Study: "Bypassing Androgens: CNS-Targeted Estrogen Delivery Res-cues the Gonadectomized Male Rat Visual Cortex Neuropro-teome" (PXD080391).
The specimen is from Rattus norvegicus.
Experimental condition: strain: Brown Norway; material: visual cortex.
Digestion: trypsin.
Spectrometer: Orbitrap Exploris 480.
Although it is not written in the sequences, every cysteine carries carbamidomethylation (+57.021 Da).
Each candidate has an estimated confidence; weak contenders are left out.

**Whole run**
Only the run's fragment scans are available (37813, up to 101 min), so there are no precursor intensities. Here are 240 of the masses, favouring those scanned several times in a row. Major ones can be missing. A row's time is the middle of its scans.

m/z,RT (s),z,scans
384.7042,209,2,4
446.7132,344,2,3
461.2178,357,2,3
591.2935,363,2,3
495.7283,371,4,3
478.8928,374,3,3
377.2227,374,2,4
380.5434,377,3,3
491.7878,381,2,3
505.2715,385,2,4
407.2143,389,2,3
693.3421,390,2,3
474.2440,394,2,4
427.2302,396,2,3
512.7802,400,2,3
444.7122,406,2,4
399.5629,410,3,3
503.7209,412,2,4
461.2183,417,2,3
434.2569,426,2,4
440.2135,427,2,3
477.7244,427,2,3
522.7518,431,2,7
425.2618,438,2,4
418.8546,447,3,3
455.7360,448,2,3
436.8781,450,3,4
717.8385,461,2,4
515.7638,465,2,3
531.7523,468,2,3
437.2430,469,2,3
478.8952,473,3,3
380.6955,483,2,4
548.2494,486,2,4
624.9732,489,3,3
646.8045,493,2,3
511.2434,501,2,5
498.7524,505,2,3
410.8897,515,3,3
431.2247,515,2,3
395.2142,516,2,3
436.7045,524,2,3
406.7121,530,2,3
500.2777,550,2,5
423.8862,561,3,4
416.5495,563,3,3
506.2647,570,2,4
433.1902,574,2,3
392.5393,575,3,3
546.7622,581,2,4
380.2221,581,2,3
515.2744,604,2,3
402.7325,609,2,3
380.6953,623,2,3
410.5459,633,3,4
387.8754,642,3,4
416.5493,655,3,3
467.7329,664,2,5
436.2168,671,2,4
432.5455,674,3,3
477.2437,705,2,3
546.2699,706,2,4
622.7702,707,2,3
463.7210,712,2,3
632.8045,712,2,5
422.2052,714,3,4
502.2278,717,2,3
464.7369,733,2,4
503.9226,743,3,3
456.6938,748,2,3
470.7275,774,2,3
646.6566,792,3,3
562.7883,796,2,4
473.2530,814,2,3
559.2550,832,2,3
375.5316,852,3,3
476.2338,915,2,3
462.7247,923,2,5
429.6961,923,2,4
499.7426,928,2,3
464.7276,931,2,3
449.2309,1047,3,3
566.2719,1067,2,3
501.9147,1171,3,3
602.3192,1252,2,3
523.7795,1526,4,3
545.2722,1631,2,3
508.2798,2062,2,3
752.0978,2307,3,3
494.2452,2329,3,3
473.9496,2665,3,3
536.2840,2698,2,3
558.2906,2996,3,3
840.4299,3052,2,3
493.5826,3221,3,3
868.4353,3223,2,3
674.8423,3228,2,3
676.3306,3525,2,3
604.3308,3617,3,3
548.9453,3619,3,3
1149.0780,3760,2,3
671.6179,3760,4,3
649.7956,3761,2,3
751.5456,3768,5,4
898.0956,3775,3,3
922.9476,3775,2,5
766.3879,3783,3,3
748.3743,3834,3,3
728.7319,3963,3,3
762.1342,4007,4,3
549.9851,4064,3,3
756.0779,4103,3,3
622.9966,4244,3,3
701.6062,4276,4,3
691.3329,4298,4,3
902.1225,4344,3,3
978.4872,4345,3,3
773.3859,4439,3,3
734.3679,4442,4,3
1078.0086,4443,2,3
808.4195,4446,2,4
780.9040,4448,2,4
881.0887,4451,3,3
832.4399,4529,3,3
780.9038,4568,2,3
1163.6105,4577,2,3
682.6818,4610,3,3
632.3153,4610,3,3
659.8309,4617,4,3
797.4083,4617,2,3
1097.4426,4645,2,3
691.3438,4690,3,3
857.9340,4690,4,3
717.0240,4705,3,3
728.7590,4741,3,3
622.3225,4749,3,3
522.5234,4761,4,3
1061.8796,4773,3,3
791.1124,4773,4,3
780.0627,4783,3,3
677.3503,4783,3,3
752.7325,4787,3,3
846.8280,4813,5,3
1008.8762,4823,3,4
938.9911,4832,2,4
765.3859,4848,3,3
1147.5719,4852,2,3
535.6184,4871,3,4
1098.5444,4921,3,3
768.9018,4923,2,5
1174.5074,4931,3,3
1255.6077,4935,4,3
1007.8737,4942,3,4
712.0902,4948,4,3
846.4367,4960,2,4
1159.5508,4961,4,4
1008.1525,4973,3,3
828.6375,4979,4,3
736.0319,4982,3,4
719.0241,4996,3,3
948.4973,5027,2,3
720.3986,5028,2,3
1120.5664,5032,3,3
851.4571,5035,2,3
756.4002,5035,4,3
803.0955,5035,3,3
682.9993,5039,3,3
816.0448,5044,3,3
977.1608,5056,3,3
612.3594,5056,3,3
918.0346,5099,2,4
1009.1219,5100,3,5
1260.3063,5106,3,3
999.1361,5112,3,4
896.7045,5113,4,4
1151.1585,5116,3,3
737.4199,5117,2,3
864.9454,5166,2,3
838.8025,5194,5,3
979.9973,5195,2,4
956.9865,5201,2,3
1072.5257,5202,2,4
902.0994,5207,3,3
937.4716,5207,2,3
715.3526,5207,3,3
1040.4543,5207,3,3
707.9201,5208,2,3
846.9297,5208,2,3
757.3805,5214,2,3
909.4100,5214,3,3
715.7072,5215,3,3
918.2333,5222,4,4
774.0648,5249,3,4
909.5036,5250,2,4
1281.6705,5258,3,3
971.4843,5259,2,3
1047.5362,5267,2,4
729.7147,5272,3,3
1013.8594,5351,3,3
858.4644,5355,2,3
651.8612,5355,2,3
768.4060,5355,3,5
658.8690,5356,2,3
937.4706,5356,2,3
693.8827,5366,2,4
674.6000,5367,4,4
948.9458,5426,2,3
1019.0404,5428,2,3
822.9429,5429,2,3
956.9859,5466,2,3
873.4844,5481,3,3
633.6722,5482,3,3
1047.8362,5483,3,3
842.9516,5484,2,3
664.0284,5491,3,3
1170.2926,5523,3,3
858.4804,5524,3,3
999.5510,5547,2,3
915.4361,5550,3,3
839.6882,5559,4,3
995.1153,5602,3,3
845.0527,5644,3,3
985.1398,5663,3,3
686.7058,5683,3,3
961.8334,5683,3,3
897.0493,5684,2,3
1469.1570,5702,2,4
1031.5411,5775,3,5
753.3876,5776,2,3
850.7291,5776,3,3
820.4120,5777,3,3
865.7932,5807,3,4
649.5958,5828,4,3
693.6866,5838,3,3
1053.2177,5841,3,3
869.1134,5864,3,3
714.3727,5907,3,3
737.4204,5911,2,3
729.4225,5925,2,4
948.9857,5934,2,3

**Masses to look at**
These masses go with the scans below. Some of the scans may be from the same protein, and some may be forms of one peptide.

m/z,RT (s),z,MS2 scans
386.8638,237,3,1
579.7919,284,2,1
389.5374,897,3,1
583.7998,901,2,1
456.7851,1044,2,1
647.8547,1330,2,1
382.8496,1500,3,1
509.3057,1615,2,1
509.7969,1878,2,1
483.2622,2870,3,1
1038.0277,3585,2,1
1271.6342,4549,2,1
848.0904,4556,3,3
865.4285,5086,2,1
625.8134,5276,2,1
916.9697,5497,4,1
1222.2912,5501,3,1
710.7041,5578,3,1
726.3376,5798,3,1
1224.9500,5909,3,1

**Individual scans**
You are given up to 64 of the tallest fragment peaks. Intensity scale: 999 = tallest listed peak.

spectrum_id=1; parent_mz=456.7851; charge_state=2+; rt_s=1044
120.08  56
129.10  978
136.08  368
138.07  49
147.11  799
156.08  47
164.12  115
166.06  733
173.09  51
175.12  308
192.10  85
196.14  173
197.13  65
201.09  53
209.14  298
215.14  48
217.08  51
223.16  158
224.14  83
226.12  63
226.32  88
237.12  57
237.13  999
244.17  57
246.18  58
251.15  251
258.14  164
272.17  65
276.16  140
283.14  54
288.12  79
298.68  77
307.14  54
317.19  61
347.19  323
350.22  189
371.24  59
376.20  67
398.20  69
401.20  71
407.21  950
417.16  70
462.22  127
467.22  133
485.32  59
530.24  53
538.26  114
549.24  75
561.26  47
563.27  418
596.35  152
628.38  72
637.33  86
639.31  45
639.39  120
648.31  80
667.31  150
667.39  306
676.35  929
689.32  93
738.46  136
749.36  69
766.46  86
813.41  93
Ion assignments: 129.10 -> y1-H2O, 147.11 -> y1, 246.18 -> y2, 298.68 -> b5++, 371.24 -> b3, 596.35 -> b5, 639.39 -> a6, 667.39 -> b6, 738.46 -> a7, 766.46 -> b7
Interpretation: RLTPQAVK
Match confidence: less likely, 35%
Runners-up: none
Protein: Eukaryotic translation initiation factor 2 subunit 1 (Eif2s1, P68101), if the peptide is right
Probable co-eluting peptide: VHLTDAEK [z=2] - 237.13 -> b2, 276.16 -> y2, 347.19 -> y3, 350.22 -> b3, 462.22 -> y4, 563.27 -> y5, 637.33 -> b6, 676.35 -> y6, 813.41 -> y7

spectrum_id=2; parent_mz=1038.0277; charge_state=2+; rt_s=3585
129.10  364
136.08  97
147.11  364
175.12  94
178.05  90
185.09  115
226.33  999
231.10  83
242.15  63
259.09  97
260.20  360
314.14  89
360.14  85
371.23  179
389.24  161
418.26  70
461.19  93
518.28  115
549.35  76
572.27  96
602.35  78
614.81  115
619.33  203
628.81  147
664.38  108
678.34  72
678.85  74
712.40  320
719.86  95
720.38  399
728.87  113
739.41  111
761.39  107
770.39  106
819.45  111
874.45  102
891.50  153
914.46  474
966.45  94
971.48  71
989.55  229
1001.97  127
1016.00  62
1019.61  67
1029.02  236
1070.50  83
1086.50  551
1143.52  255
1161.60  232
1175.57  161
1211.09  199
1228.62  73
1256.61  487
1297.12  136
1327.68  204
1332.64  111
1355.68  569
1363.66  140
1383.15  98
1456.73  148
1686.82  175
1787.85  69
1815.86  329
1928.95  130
Ion assignments: 129.10 -> y1-H2O, 147.11 -> y1, 231.10 -> internal-TE, 259.09 -> internal-EE, 260.20 -> y2, 360.14 -> internal-TEE, 371.23 -> y3-H2O, 389.24 -> y3, 461.19 -> internal-TTEE, 518.28 -> y4, 572.27 -> b11++, 619.33 -> y5, 628.81 -> b12++, 678.34 -> b13++, 678.85 -> b13++ isotope, 712.40 -> b6, 719.86 -> b14-H2O++, 720.38 -> y6, 728.87 -> b14++, 770.39 -> b15-H2O++, 819.45 -> y7, 914.46 -> b8, 971.48 -> b9, 989.55 -> y9, 1029.02 -> precursor-H2O++, 1086.50 -> b10, 1143.52 -> b11, 1161.60 -> y11, 1228.62 -> a12, 1256.61 -> b12, 1327.68 -> a13, 1355.68 -> b13, 1363.66 -> y13, 1456.73 -> b14, 1686.82 -> b16, 1787.85 -> a17, 1815.86 -> b17, 1928.95 -> b18
Interpretation: IVDRIDSDGDGLVTTEELK
Match confidence: almost certain, 99%
Runners-up: none
Protein: Reticulocalbin-1 (Rcn1, D3ZUB0)

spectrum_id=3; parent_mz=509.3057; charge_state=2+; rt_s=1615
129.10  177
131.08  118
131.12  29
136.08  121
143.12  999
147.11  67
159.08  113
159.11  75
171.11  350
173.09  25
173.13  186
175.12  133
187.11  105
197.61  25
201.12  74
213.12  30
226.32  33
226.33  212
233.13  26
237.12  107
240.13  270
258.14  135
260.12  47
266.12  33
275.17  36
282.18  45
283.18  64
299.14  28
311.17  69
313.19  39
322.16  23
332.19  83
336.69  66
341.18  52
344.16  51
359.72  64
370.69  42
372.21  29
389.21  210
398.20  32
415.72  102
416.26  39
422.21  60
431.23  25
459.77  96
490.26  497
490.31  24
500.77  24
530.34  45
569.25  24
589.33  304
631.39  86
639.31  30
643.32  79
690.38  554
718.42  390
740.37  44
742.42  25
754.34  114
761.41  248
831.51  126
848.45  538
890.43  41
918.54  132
Ion assignments: 159.11 -> a2, 175.12 -> y1, 187.11 -> b2, 282.18 -> b3-H2O, 359.72 -> y6++, 416.26 -> y7++, 459.77 -> y8++, 530.34 -> y4, 631.39 -> y5, 718.42 -> y6, 831.51 -> y7, 918.54 -> y8
Interpretation: VSISTLNKR
Match confidence: almost certain, 99%
Runners-up: none
Protein: Neuronal growth regulator 1 (Negr1, Q9Z0J8)
Probable co-eluting peptide: GLSATVTGGQK [z=2] - 147.11 -> y1, 171.11 -> b2, 258.14 -> b3, 275.17 -> y2, 332.19 -> y3, 389.21 -> y4, 490.26 -> y5, 589.33 -> y6, 690.38 -> y7, 761.41 -> y8, 848.45 -> y9

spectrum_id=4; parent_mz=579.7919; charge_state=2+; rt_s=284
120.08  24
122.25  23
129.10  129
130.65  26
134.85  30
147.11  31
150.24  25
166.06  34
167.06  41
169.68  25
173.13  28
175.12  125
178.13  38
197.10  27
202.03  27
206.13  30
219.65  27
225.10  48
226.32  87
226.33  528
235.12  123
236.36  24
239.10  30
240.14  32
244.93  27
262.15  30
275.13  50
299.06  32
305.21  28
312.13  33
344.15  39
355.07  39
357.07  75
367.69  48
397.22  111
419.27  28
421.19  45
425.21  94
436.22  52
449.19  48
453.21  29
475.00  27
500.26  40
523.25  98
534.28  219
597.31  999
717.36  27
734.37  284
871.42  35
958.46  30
Ion assignments: 173.13 -> a2, 175.12 -> y1, 197.10 -> internal-SH-CO, 225.10 -> internal-SH, 235.12 -> internal-HP, 262.15 -> y2, 275.13 -> internal-HH, 312.13 -> internal-SSH, 367.69 -> y6++, 397.22 -> a4, 425.21 -> b4, 436.22 -> y7++, 449.19 -> internal-SSHH, 500.26 -> y4, 523.25 -> y9++, 597.31 -> y5, 734.37 -> y6, 871.42 -> y7, 958.46 -> y8
Interpretation: ISSHHPHTSR
Match confidence: almost certain, 99%
Runners-up: none
Protein: Proteasome inhibitor PI31 subunit (Psmf1, Q5XIU5)

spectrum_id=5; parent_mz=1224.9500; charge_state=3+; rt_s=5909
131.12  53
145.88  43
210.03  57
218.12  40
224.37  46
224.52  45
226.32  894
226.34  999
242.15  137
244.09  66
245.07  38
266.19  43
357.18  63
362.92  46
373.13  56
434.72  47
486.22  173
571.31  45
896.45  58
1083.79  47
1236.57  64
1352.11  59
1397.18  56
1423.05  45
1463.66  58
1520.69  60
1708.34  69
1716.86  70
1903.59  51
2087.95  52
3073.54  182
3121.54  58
Ion assignments: 242.15 -> b2, 357.18 -> b3, 486.22 -> b4, 1236.57 -> y10, 1397.18 -> y25++
Interpretation: IQDEIPALSVSRPQ(deam)TGLSFLGPEPEDLEDLYSR
Match confidence: less likely, 30%
Runners-up: none
Protein: 26S proteasome regulatory subunit 6B (Psmc4, Q63570), if the peptide is right

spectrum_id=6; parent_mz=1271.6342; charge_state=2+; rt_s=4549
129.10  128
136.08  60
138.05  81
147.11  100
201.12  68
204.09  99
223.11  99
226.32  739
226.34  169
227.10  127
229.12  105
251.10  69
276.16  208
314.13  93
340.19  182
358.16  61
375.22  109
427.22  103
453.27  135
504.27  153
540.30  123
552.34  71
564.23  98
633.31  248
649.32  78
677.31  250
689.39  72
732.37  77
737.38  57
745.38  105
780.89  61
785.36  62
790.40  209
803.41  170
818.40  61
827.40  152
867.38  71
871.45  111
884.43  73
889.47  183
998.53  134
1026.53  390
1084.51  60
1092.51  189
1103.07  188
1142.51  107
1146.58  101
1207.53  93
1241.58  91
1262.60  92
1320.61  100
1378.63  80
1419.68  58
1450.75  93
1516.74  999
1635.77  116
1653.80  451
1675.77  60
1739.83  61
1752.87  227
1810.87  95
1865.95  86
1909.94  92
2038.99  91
Ion assignments: 129.10 -> y1-H2O, 136.08 -> Imm-Y, 147.11 -> y1, 201.12 -> internal-LD-CO, 223.11 -> a2, 227.10 -> internal-PE, 229.12 -> internal-LD, 251.10 -> b2, 276.16 -> y2, 314.13 -> internal-SPE, 340.19 -> internal-PEL, 358.16 -> internal-VEE, 375.22 -> y3, 427.22 -> internal-SPEL, 453.27 -> internal-PELI, 504.27 -> y4, 552.34 -> internal-PELIV, 564.23 -> b5, 633.31 -> y5, 649.32 -> a6, 677.31 -> b6, 689.39 -> internal-PELIVH, 732.37 -> y6, 790.40 -> b7, 803.41 -> y7, 818.40 -> y15-H2O++, 827.40 -> y15++, 871.45 -> b8-H2O, 889.47 -> b8, 998.53 -> a9, 1026.53 -> b9, 1084.51 -> b20++, 1092.51 -> y10, 1103.07 -> y20++, 1146.58 -> y21++, 1207.53 -> y11, 1320.61 -> y12, 1419.68 -> y13, 1450.75 -> b13, 1516.74 -> y14, 1635.77 -> y15-H2O, 1653.80 -> y15, 1739.83 -> b16, 1752.87 -> y16, 1810.87 -> b17, 1865.95 -> y17, 1909.94 -> b18, 2038.99 -> b19
Interpretation: SYSPELIVHPVLDSSDAVEEVEK
Match confidence: almost certain, 99%
Runners-up: none
Protein: ATP-dependent (S)-NAD(P)H-hydrate dehydratase (Naxd, D4AAT7)

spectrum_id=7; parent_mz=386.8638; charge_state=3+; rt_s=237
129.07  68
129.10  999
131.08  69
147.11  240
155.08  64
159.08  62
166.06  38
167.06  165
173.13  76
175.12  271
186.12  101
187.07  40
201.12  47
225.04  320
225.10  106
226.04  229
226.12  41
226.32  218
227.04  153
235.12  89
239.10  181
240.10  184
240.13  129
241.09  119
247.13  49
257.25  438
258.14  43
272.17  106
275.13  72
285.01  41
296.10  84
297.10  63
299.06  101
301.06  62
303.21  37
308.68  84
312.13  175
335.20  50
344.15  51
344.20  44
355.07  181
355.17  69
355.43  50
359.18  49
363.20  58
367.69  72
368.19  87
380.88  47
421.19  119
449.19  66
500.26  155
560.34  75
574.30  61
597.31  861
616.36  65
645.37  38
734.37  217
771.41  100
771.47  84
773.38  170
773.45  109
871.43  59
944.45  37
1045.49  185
The same neutral mass as scan 4, at another charge. Recurring here: scan 4's y1, y4, y5, y6, y6++ and y7.
Ion assignments: 173.13 -> a2, 175.12 -> y1, 201.12 -> b2, 312.13 -> internal-SSH, 363.20 -> y3, 367.69 -> y6++, 449.19 -> internal-SSHH, 500.26 -> y4, 597.31 -> y5, 734.37 -> y6, 871.43 -> y7, 1045.49 -> y9
Interpretation: ISSHHPHTSR
Match confidence: almost certain, 99%
Runners-up: none
Protein: Proteasome inhibitor PI31 subunit (Psmf1, Q5XIU5)

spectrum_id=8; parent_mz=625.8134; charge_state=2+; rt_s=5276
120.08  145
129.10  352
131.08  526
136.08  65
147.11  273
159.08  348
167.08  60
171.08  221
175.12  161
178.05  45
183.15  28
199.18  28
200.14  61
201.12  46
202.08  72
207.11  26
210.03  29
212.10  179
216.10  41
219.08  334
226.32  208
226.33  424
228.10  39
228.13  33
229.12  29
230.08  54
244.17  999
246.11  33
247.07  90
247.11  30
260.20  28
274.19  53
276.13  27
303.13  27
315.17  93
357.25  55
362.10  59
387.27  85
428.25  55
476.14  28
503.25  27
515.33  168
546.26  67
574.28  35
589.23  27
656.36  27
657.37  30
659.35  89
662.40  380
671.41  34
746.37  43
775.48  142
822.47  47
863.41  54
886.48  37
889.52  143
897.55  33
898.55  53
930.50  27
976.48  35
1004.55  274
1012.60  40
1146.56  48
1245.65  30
Ion assignments: 120.08 -> Imm-F, 175.12 -> y1, 219.08 -> a2, 247.07 -> b2, 274.19 -> y2, 362.10 -> b3, 387.27 -> y3, 476.14 -> b4, 515.33 -> y4, 589.23 -> b5, 662.40 -> y5, 775.48 -> y6, 889.52 -> y7, 1004.55 -> y8
Interpretation: DMDNLFQLVR
Match confidence: almost certain, 99%
Runners-up: none
Protein: ATP-dependent (S)-NAD(P)H-hydrate dehydratase (Naxd, D4AAT7)

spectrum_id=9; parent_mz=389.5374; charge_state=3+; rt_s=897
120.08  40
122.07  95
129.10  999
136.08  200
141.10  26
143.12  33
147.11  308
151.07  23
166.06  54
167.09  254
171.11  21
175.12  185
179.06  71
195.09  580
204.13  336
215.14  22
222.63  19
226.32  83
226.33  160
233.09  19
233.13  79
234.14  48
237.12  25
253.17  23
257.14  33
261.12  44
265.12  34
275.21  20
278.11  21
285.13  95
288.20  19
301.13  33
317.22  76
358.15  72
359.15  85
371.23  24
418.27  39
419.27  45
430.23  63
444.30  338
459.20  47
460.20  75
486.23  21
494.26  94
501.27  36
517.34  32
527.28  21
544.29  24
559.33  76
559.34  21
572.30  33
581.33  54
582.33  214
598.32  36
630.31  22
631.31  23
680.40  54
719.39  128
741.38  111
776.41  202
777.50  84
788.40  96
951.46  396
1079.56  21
Ion assignments: 136.08 -> Imm-Y, 175.12 -> y1, 444.30 -> y3, 559.33 -> y4, 788.40 -> y6, 951.46 -> y7, 1079.56 -> y8
Interpretation: SKYNDDIRR
Match confidence: highly likely, 90%
Runners-up: none
Protein: Mitochondrial fission 1 protein (Fis1, P84817)
Probable co-eluting peptide: GHYTIGK [z=2] - 147.11 -> y1, 195.09 -> b2, 204.13 -> y2, 317.22 -> y3, 358.15 -> b3, 418.27 -> y4, 459.20 -> b4, 581.33 -> y5

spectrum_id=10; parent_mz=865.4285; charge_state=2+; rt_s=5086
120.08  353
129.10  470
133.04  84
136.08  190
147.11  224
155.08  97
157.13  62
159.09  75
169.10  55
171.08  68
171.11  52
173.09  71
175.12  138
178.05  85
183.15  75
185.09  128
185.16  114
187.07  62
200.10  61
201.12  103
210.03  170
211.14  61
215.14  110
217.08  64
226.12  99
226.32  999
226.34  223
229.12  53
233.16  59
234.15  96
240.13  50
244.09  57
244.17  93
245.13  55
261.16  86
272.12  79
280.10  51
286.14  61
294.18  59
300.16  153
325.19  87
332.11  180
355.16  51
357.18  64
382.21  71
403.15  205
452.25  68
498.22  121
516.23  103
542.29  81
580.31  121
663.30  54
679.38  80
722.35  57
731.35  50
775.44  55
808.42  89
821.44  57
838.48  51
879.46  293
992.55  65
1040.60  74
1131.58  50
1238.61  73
Ion assignments: 120.08 -> Imm-F, 129.10 -> y1-H2O, 147.11 -> y1, 171.08 -> b2-H2O, 200.10 -> internal-GAA, 234.15 -> y2, 272.12 -> b3-H2O, 286.14 -> internal-EVG, 300.16 -> internal-AEV, 357.18 -> internal-AEVG, 452.25 -> y4, 580.31 -> y6, 679.38 -> y7, 808.42 -> y8, 879.46 -> y9, 992.55 -> y10, 1238.61 -> y12
Interpretation: STTTTDMIAEVGAAFSK
Match confidence: highly likely, 90%
Runners-up: none
Protein: ATP-dependent (S)-NAD(P)H-hydrate dehydratase (Naxd, D4AAT7)

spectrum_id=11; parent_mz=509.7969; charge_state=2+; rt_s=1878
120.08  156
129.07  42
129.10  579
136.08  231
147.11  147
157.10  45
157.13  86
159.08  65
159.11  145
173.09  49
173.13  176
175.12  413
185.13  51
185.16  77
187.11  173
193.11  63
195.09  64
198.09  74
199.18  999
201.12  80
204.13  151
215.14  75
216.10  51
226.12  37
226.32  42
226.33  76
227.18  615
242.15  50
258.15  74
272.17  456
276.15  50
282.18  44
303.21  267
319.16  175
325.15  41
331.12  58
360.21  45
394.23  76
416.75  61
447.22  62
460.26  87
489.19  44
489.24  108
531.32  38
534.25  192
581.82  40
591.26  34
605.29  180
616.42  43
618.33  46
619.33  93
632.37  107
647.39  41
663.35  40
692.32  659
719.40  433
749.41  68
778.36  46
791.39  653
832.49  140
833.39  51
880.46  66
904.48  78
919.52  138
Against scan 3, this peptide measures about 0.98 Da heavier. Recurring here: scan 3's b2 and y1. Moved by the same mass, divided by the ion's charge: that scan's y4 to 531.32, y5 to 632.37, y6 to 719.40, y6++ to 360.21, y7 to 832.49.
Ion assignments: 159.11 -> a2, 175.12 -> y1, 187.11 -> b2, 282.18 -> b3-H2O, 303.21 -> y2, 360.21 -> y6++, 416.75 -> y7++, 460.26 -> y8++, 531.32 -> y4, 632.37 -> y5, 719.40 -> y6, 832.49 -> y7, 919.52 -> y8
Interpretation: VSISTLN(deam)KR
Match confidence: highly likely, 95%
Runners-up: none
Protein: Neuronal growth regulator 1 (Negr1, Q9Z0J8)

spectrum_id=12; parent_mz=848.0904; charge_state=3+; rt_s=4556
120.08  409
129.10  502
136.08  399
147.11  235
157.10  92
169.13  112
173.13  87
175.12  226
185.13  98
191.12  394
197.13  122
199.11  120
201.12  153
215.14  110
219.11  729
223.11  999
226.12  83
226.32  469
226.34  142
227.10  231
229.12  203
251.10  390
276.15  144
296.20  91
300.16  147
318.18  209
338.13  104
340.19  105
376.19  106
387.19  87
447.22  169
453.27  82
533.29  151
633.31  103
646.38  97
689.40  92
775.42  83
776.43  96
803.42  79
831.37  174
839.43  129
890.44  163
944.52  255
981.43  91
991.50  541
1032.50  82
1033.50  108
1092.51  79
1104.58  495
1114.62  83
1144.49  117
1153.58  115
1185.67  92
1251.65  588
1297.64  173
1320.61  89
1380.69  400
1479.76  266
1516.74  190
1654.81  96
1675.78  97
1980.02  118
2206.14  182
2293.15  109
The same neutral mass as scan 6, at another charge and at about the same time. The peaks in common include that scan's b2, y1, y2, y5, y7, y10, y12 and y14.
Ion assignments: 129.10 -> y1-H2O, 136.08 -> Imm-Y, 147.11 -> y1, 223.11 -> a2, 251.10 -> b2, 276.15 -> y2, 300.16 -> internal-AVE, 338.13 -> b3, 340.19 -> internal-PEL, 453.27 -> internal-PELI, 633.31 -> y5, 689.40 -> internal-PELIVH, 803.42 -> y7, 1092.51 -> y10, 1320.61 -> y12, 1516.74 -> y14
Interpretation: SYSPELIVHPVLDSSDAVEEVEK
Match confidence: highly likely, 90%
Runners-up: none
Protein: ATP-dependent (S)-NAD(P)H-hydrate dehydratase (Naxd, D4AAT7)

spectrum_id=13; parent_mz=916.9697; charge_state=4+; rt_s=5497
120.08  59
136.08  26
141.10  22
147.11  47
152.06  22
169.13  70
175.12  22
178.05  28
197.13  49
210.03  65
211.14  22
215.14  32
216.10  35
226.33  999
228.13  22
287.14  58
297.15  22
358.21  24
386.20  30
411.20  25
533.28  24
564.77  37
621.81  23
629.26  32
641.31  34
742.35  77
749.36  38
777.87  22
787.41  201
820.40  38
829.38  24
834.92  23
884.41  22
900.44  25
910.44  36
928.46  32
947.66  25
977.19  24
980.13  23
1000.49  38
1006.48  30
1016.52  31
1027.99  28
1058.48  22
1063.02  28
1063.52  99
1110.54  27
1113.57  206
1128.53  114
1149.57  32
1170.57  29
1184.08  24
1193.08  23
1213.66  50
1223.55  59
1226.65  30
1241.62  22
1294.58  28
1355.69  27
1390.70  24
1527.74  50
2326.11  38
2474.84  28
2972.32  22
Ion assignments: 120.08 -> Imm-F, 136.08 -> Imm-Y, 175.12 -> y1, 297.15 -> b3-H2O, 358.21 -> a4, 386.20 -> b4, 533.28 -> y4, 749.36 -> y6, 820.40 -> y7, 1016.52 -> y9, 1113.57 -> y10, 1226.65 -> y11, 1390.70 -> y24++, 2326.11 -> b21
Interpretation: VSQAASDLLAYCEAHVREDPLIIPVPASENPFR
Match confidence: highly likely, 90%
Runners-up: none
Protein: Guanine nucleotide-binding protein subunit gamma (Gng4, A0A8I6AF64)
Probable co-eluting peptide: AYHEQLSVAEITNACFEPANQMVK [z=3] - 147.11 -> y1, 742.35 -> b6, 787.41 -> y7, 829.38 -> b7, 928.46 -> b8, 1063.52 -> y9, 1128.53 -> b10, 1223.55 -> y10, 1241.62 -> b11, 1527.74 -> b14

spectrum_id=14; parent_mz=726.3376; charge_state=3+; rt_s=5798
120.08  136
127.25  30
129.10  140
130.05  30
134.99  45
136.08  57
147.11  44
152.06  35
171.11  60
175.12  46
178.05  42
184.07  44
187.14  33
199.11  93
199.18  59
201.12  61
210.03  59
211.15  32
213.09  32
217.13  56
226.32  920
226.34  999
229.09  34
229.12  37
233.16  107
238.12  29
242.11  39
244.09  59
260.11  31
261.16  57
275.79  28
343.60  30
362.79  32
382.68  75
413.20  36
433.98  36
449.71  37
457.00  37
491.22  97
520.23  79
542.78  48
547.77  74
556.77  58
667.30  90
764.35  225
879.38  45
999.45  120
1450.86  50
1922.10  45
Ion assignments: 120.08 -> Imm-F, 175.12 -> y1, 213.09 -> b2, 382.68 -> y6++, 413.20 -> b4, 520.23 -> y4, 667.30 -> y5, 764.35 -> y6, 879.38 -> y7
Interpretation: DPLSPFAVGGEDLDPFGCQR
Match confidence: highly likely, 90%
Runners-up: none
Protein: Proteasome inhibitor PI31 subunit (Psmf1, Q5XIU5)

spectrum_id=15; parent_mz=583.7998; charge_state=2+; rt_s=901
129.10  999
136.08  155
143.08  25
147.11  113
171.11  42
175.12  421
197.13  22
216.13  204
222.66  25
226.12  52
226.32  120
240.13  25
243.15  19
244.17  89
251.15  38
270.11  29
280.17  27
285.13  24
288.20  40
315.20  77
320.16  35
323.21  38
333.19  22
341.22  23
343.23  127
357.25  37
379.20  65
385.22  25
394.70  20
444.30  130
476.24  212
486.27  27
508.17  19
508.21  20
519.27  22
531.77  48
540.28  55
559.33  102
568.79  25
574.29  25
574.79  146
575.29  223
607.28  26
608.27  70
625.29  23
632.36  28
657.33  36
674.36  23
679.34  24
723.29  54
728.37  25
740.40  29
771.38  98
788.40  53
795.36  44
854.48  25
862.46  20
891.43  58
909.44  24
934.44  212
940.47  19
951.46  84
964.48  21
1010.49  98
The same neutral mass as scan 9, at another charge and at about the same time. Recurring here: that scan's y1, y3, y4, y6 and y7.
Ion assignments: 136.08 -> Imm-Y, 175.12 -> y1, 216.13 -> b2, 280.17 -> y4++, 379.20 -> b3, 385.22 -> internal-DIR, 394.70 -> y6++, 444.30 -> y3, 476.24 -> y7++, 508.17 -> internal-YNDD, 531.77 -> y8-NH3++, 540.28 -> y8++, 559.33 -> y4, 574.79 -> precursor-H2O++, 575.29 -> precursor-NH3++, 608.27 -> b5, 657.33 -> y5-NH3, 674.36 -> y5, 723.29 -> b6, 771.38 -> y6-NH3, 788.40 -> y6, 934.44 -> y7-NH3, 951.46 -> y7
Interpretation: SKYNDDIRR
Match confidence: almost certain, 99%
Runners-up: none
Protein: Mitochondrial fission 1 protein (Fis1, P84817)

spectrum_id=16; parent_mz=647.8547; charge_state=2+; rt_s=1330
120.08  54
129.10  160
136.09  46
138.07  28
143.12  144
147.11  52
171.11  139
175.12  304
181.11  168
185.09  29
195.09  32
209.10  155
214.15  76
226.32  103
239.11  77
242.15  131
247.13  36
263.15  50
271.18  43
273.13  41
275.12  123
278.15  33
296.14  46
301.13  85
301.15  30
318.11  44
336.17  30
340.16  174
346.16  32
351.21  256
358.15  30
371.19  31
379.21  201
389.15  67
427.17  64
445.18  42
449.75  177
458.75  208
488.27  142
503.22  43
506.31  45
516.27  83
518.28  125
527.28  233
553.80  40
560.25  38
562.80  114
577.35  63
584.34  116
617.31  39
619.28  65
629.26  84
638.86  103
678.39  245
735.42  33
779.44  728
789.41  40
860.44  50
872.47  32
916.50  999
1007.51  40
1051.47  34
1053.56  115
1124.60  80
Ion assignments: 120.08 -> Imm-F, 143.12 -> a2, 171.11 -> b2, 175.12 -> y1, 181.11 -> internal-AH-CO, 209.10 -> internal-AH, 214.15 -> a3, 239.11 -> internal-HT, 242.15 -> b3, 247.13 -> internal-HH-CO, 271.18 -> y2-NH3, 275.12 -> internal-HH, 340.16 -> internal-HTT, 346.16 -> internal-AHH, 351.21 -> a4, 379.21 -> b4, 449.75 -> y8-H2O++, 458.75 -> y8++, 488.27 -> a5, 506.31 -> y4, 516.27 -> b5, 518.28 -> y9-H2O++, 527.28 -> y9++, 553.80 -> y10-H2O++, 562.80 -> y10++, 577.35 -> y5, 617.31 -> b6, 678.39 -> y6, 779.44 -> y7, 860.44 -> b9, 916.50 -> y8, 1007.51 -> b10, 1053.56 -> y9, 1124.60 -> y10
Interpretation: AVAHHTTAAFIR
Match confidence: almost certain, 99%
Runners-up: none
Protein: 26S proteasome regulatory subunit 6B (Psmc4, Q63570)

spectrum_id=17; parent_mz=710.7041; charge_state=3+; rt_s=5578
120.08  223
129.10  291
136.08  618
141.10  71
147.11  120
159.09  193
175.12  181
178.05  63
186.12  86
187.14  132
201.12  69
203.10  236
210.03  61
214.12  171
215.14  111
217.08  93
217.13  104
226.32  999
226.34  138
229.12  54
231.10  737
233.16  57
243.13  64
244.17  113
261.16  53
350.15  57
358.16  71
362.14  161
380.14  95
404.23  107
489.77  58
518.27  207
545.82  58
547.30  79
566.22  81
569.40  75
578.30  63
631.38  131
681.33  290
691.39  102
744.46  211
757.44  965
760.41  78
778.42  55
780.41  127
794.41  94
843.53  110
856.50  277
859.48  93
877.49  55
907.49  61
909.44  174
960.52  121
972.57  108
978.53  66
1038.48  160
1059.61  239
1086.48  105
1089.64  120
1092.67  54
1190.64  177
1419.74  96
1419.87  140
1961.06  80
Ion assignments: -
Interpretation: unidentified

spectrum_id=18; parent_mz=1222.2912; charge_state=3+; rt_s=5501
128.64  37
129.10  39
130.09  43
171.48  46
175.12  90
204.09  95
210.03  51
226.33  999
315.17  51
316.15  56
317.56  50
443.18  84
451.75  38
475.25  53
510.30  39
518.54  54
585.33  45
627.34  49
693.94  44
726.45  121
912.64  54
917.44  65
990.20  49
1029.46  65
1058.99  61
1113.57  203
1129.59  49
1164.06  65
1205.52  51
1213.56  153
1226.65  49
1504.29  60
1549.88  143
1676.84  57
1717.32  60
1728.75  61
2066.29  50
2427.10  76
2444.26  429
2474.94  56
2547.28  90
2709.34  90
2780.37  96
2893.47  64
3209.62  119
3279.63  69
Same neutral mass as scan 13, in a different charge state and at about the same time. Shared peaks include that scan's y1, y10 and y11.
Ion assignments: 175.12 -> y1, 315.17 -> b3, 316.15 -> internal-SDL, 917.44 -> y8, 1113.57 -> y10, 1226.65 -> y11, 1549.88 -> y14, 2709.34 -> y23, 2780.37 -> y24, 2893.47 -> y25, 3279.63 -> y29
Interpretation: VSQAASDLLAYCEAHVREDPLIIPVPASENPFR
Match confidence: highly likely, 90%
Runners-up: none
Protein: Guanine nucleotide-binding protein subunit gamma (Gng4, A0A8I6AF64)

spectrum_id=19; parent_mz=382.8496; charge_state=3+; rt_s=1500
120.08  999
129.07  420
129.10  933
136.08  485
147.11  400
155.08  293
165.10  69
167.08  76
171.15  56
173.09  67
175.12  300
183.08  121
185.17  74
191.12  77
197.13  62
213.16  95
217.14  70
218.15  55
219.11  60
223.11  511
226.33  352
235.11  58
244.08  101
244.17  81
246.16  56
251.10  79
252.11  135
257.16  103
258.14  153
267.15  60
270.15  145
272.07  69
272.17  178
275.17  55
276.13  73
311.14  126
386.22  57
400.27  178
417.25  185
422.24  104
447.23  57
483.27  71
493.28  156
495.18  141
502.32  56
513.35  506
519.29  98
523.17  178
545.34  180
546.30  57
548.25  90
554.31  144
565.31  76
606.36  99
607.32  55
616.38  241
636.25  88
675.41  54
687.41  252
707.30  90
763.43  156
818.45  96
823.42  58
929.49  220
Ion assignments: 120.08 -> Imm-F, 129.10 -> y1-H2O, 147.11 -> y1, 257.16 -> y2-H2O, 258.14 -> y2-NH3, 272.07 -> b2-H2O, 275.17 -> y2, 422.24 -> y3, 493.28 -> y4, 523.17 -> b4-H2O, 606.36 -> y5, 636.25 -> b5-H2O, 707.30 -> b6-H2O
Interpretation: ECNHLAFQK
Match confidence: almost certain, 99%
Runners-up: none
Protein: ATP-dependent (S)-NAD(P)H-hydrate dehydratase (Naxd, D4AAT7)

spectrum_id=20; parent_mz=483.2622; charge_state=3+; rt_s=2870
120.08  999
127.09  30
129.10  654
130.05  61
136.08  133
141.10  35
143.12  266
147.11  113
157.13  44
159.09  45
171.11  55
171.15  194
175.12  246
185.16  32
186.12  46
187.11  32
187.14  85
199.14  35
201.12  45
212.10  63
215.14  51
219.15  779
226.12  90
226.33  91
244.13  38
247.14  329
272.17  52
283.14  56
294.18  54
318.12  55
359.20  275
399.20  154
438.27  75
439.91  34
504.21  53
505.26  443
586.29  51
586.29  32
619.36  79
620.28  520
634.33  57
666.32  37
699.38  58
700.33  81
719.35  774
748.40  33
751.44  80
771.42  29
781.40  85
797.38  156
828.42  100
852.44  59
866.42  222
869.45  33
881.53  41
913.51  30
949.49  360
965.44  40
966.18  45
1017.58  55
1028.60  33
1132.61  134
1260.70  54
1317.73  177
Ion assignments: 120.08 -> Imm-F, 171.15 -> a2, 175.12 -> y1, 199.14 -> b2, 272.17 -> y2, 634.33 -> y5, 781.40 -> y6, 852.44 -> y7, 949.49 -> y8
Interpretation: VVGDKPAFSFQPR
Match confidence: almost certain, 99%
Runners-up: none
Protein: Serine--tRNA ligase, mitochondrial (Sars2, D3ZM09)

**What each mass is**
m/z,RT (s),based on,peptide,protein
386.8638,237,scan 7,ISSHHPHTSR,Psmf1
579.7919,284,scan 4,ISSHHPHTSR,Psmf1
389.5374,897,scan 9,SKYNDDIRR,Fis1
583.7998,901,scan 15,SKYNDDIRR,Fis1
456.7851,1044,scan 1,RLTPQAVK (only a guess),"Eif2s1, if the peptide is right"
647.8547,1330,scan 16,AVAHHTTAAFIR,Psmc4
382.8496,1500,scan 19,ECNHLAFQK,Naxd
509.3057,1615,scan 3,VSISTLNKR,Negr1
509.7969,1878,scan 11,VSISTLN(deam)KR,Negr1
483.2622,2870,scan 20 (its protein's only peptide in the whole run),VVGDKPAFSFQPR,Sars2 (rests on one peptide)
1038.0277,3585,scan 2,IVDRIDSDGDGLVTTEELK,Rcn1
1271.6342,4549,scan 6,SYSPELIVHPVLDSSDAVEEVEK,Naxd
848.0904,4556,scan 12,SYSPELIVHPVLDSSDAVEEVEK,Naxd
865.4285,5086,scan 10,STTTTDMIAEVGAAFSK,Naxd
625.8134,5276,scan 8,DMDNLFQLVR,Naxd
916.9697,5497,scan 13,VSQAASDLLAYCEAHVREDPLIIPVPASENPFR,Gng4
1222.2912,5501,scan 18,VSQAASDLLAYCEAHVREDPLIIPVPASENPFR,Gng4
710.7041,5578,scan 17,unlabelled,-
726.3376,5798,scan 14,DPLSPFAVGGEDLDPFGCQR,Psmf1
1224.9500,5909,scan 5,IQDEIPALSVSRPQ(deam)TGLSFLGPEPEDLEDLYSR (only a guess),"Psmc4, if the peptide is right"

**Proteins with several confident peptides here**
- Scans 4, 7 and 14: 2 peptides of Proteasome inhibitor PI31 subunit (Psmf1, Q5XIU5). These scans cover residues 171-180 and 186-205 of its 271 residues.
- Scans 6, 8, 10, 12 and 19: 4 peptides of ATP-dependent (S)-NAD(P)H-hydrate dehydratase (Naxd, D4AAT7). These scans cover residues 45-54, 114-136, 311-319 and 323-339 of its 343 residues.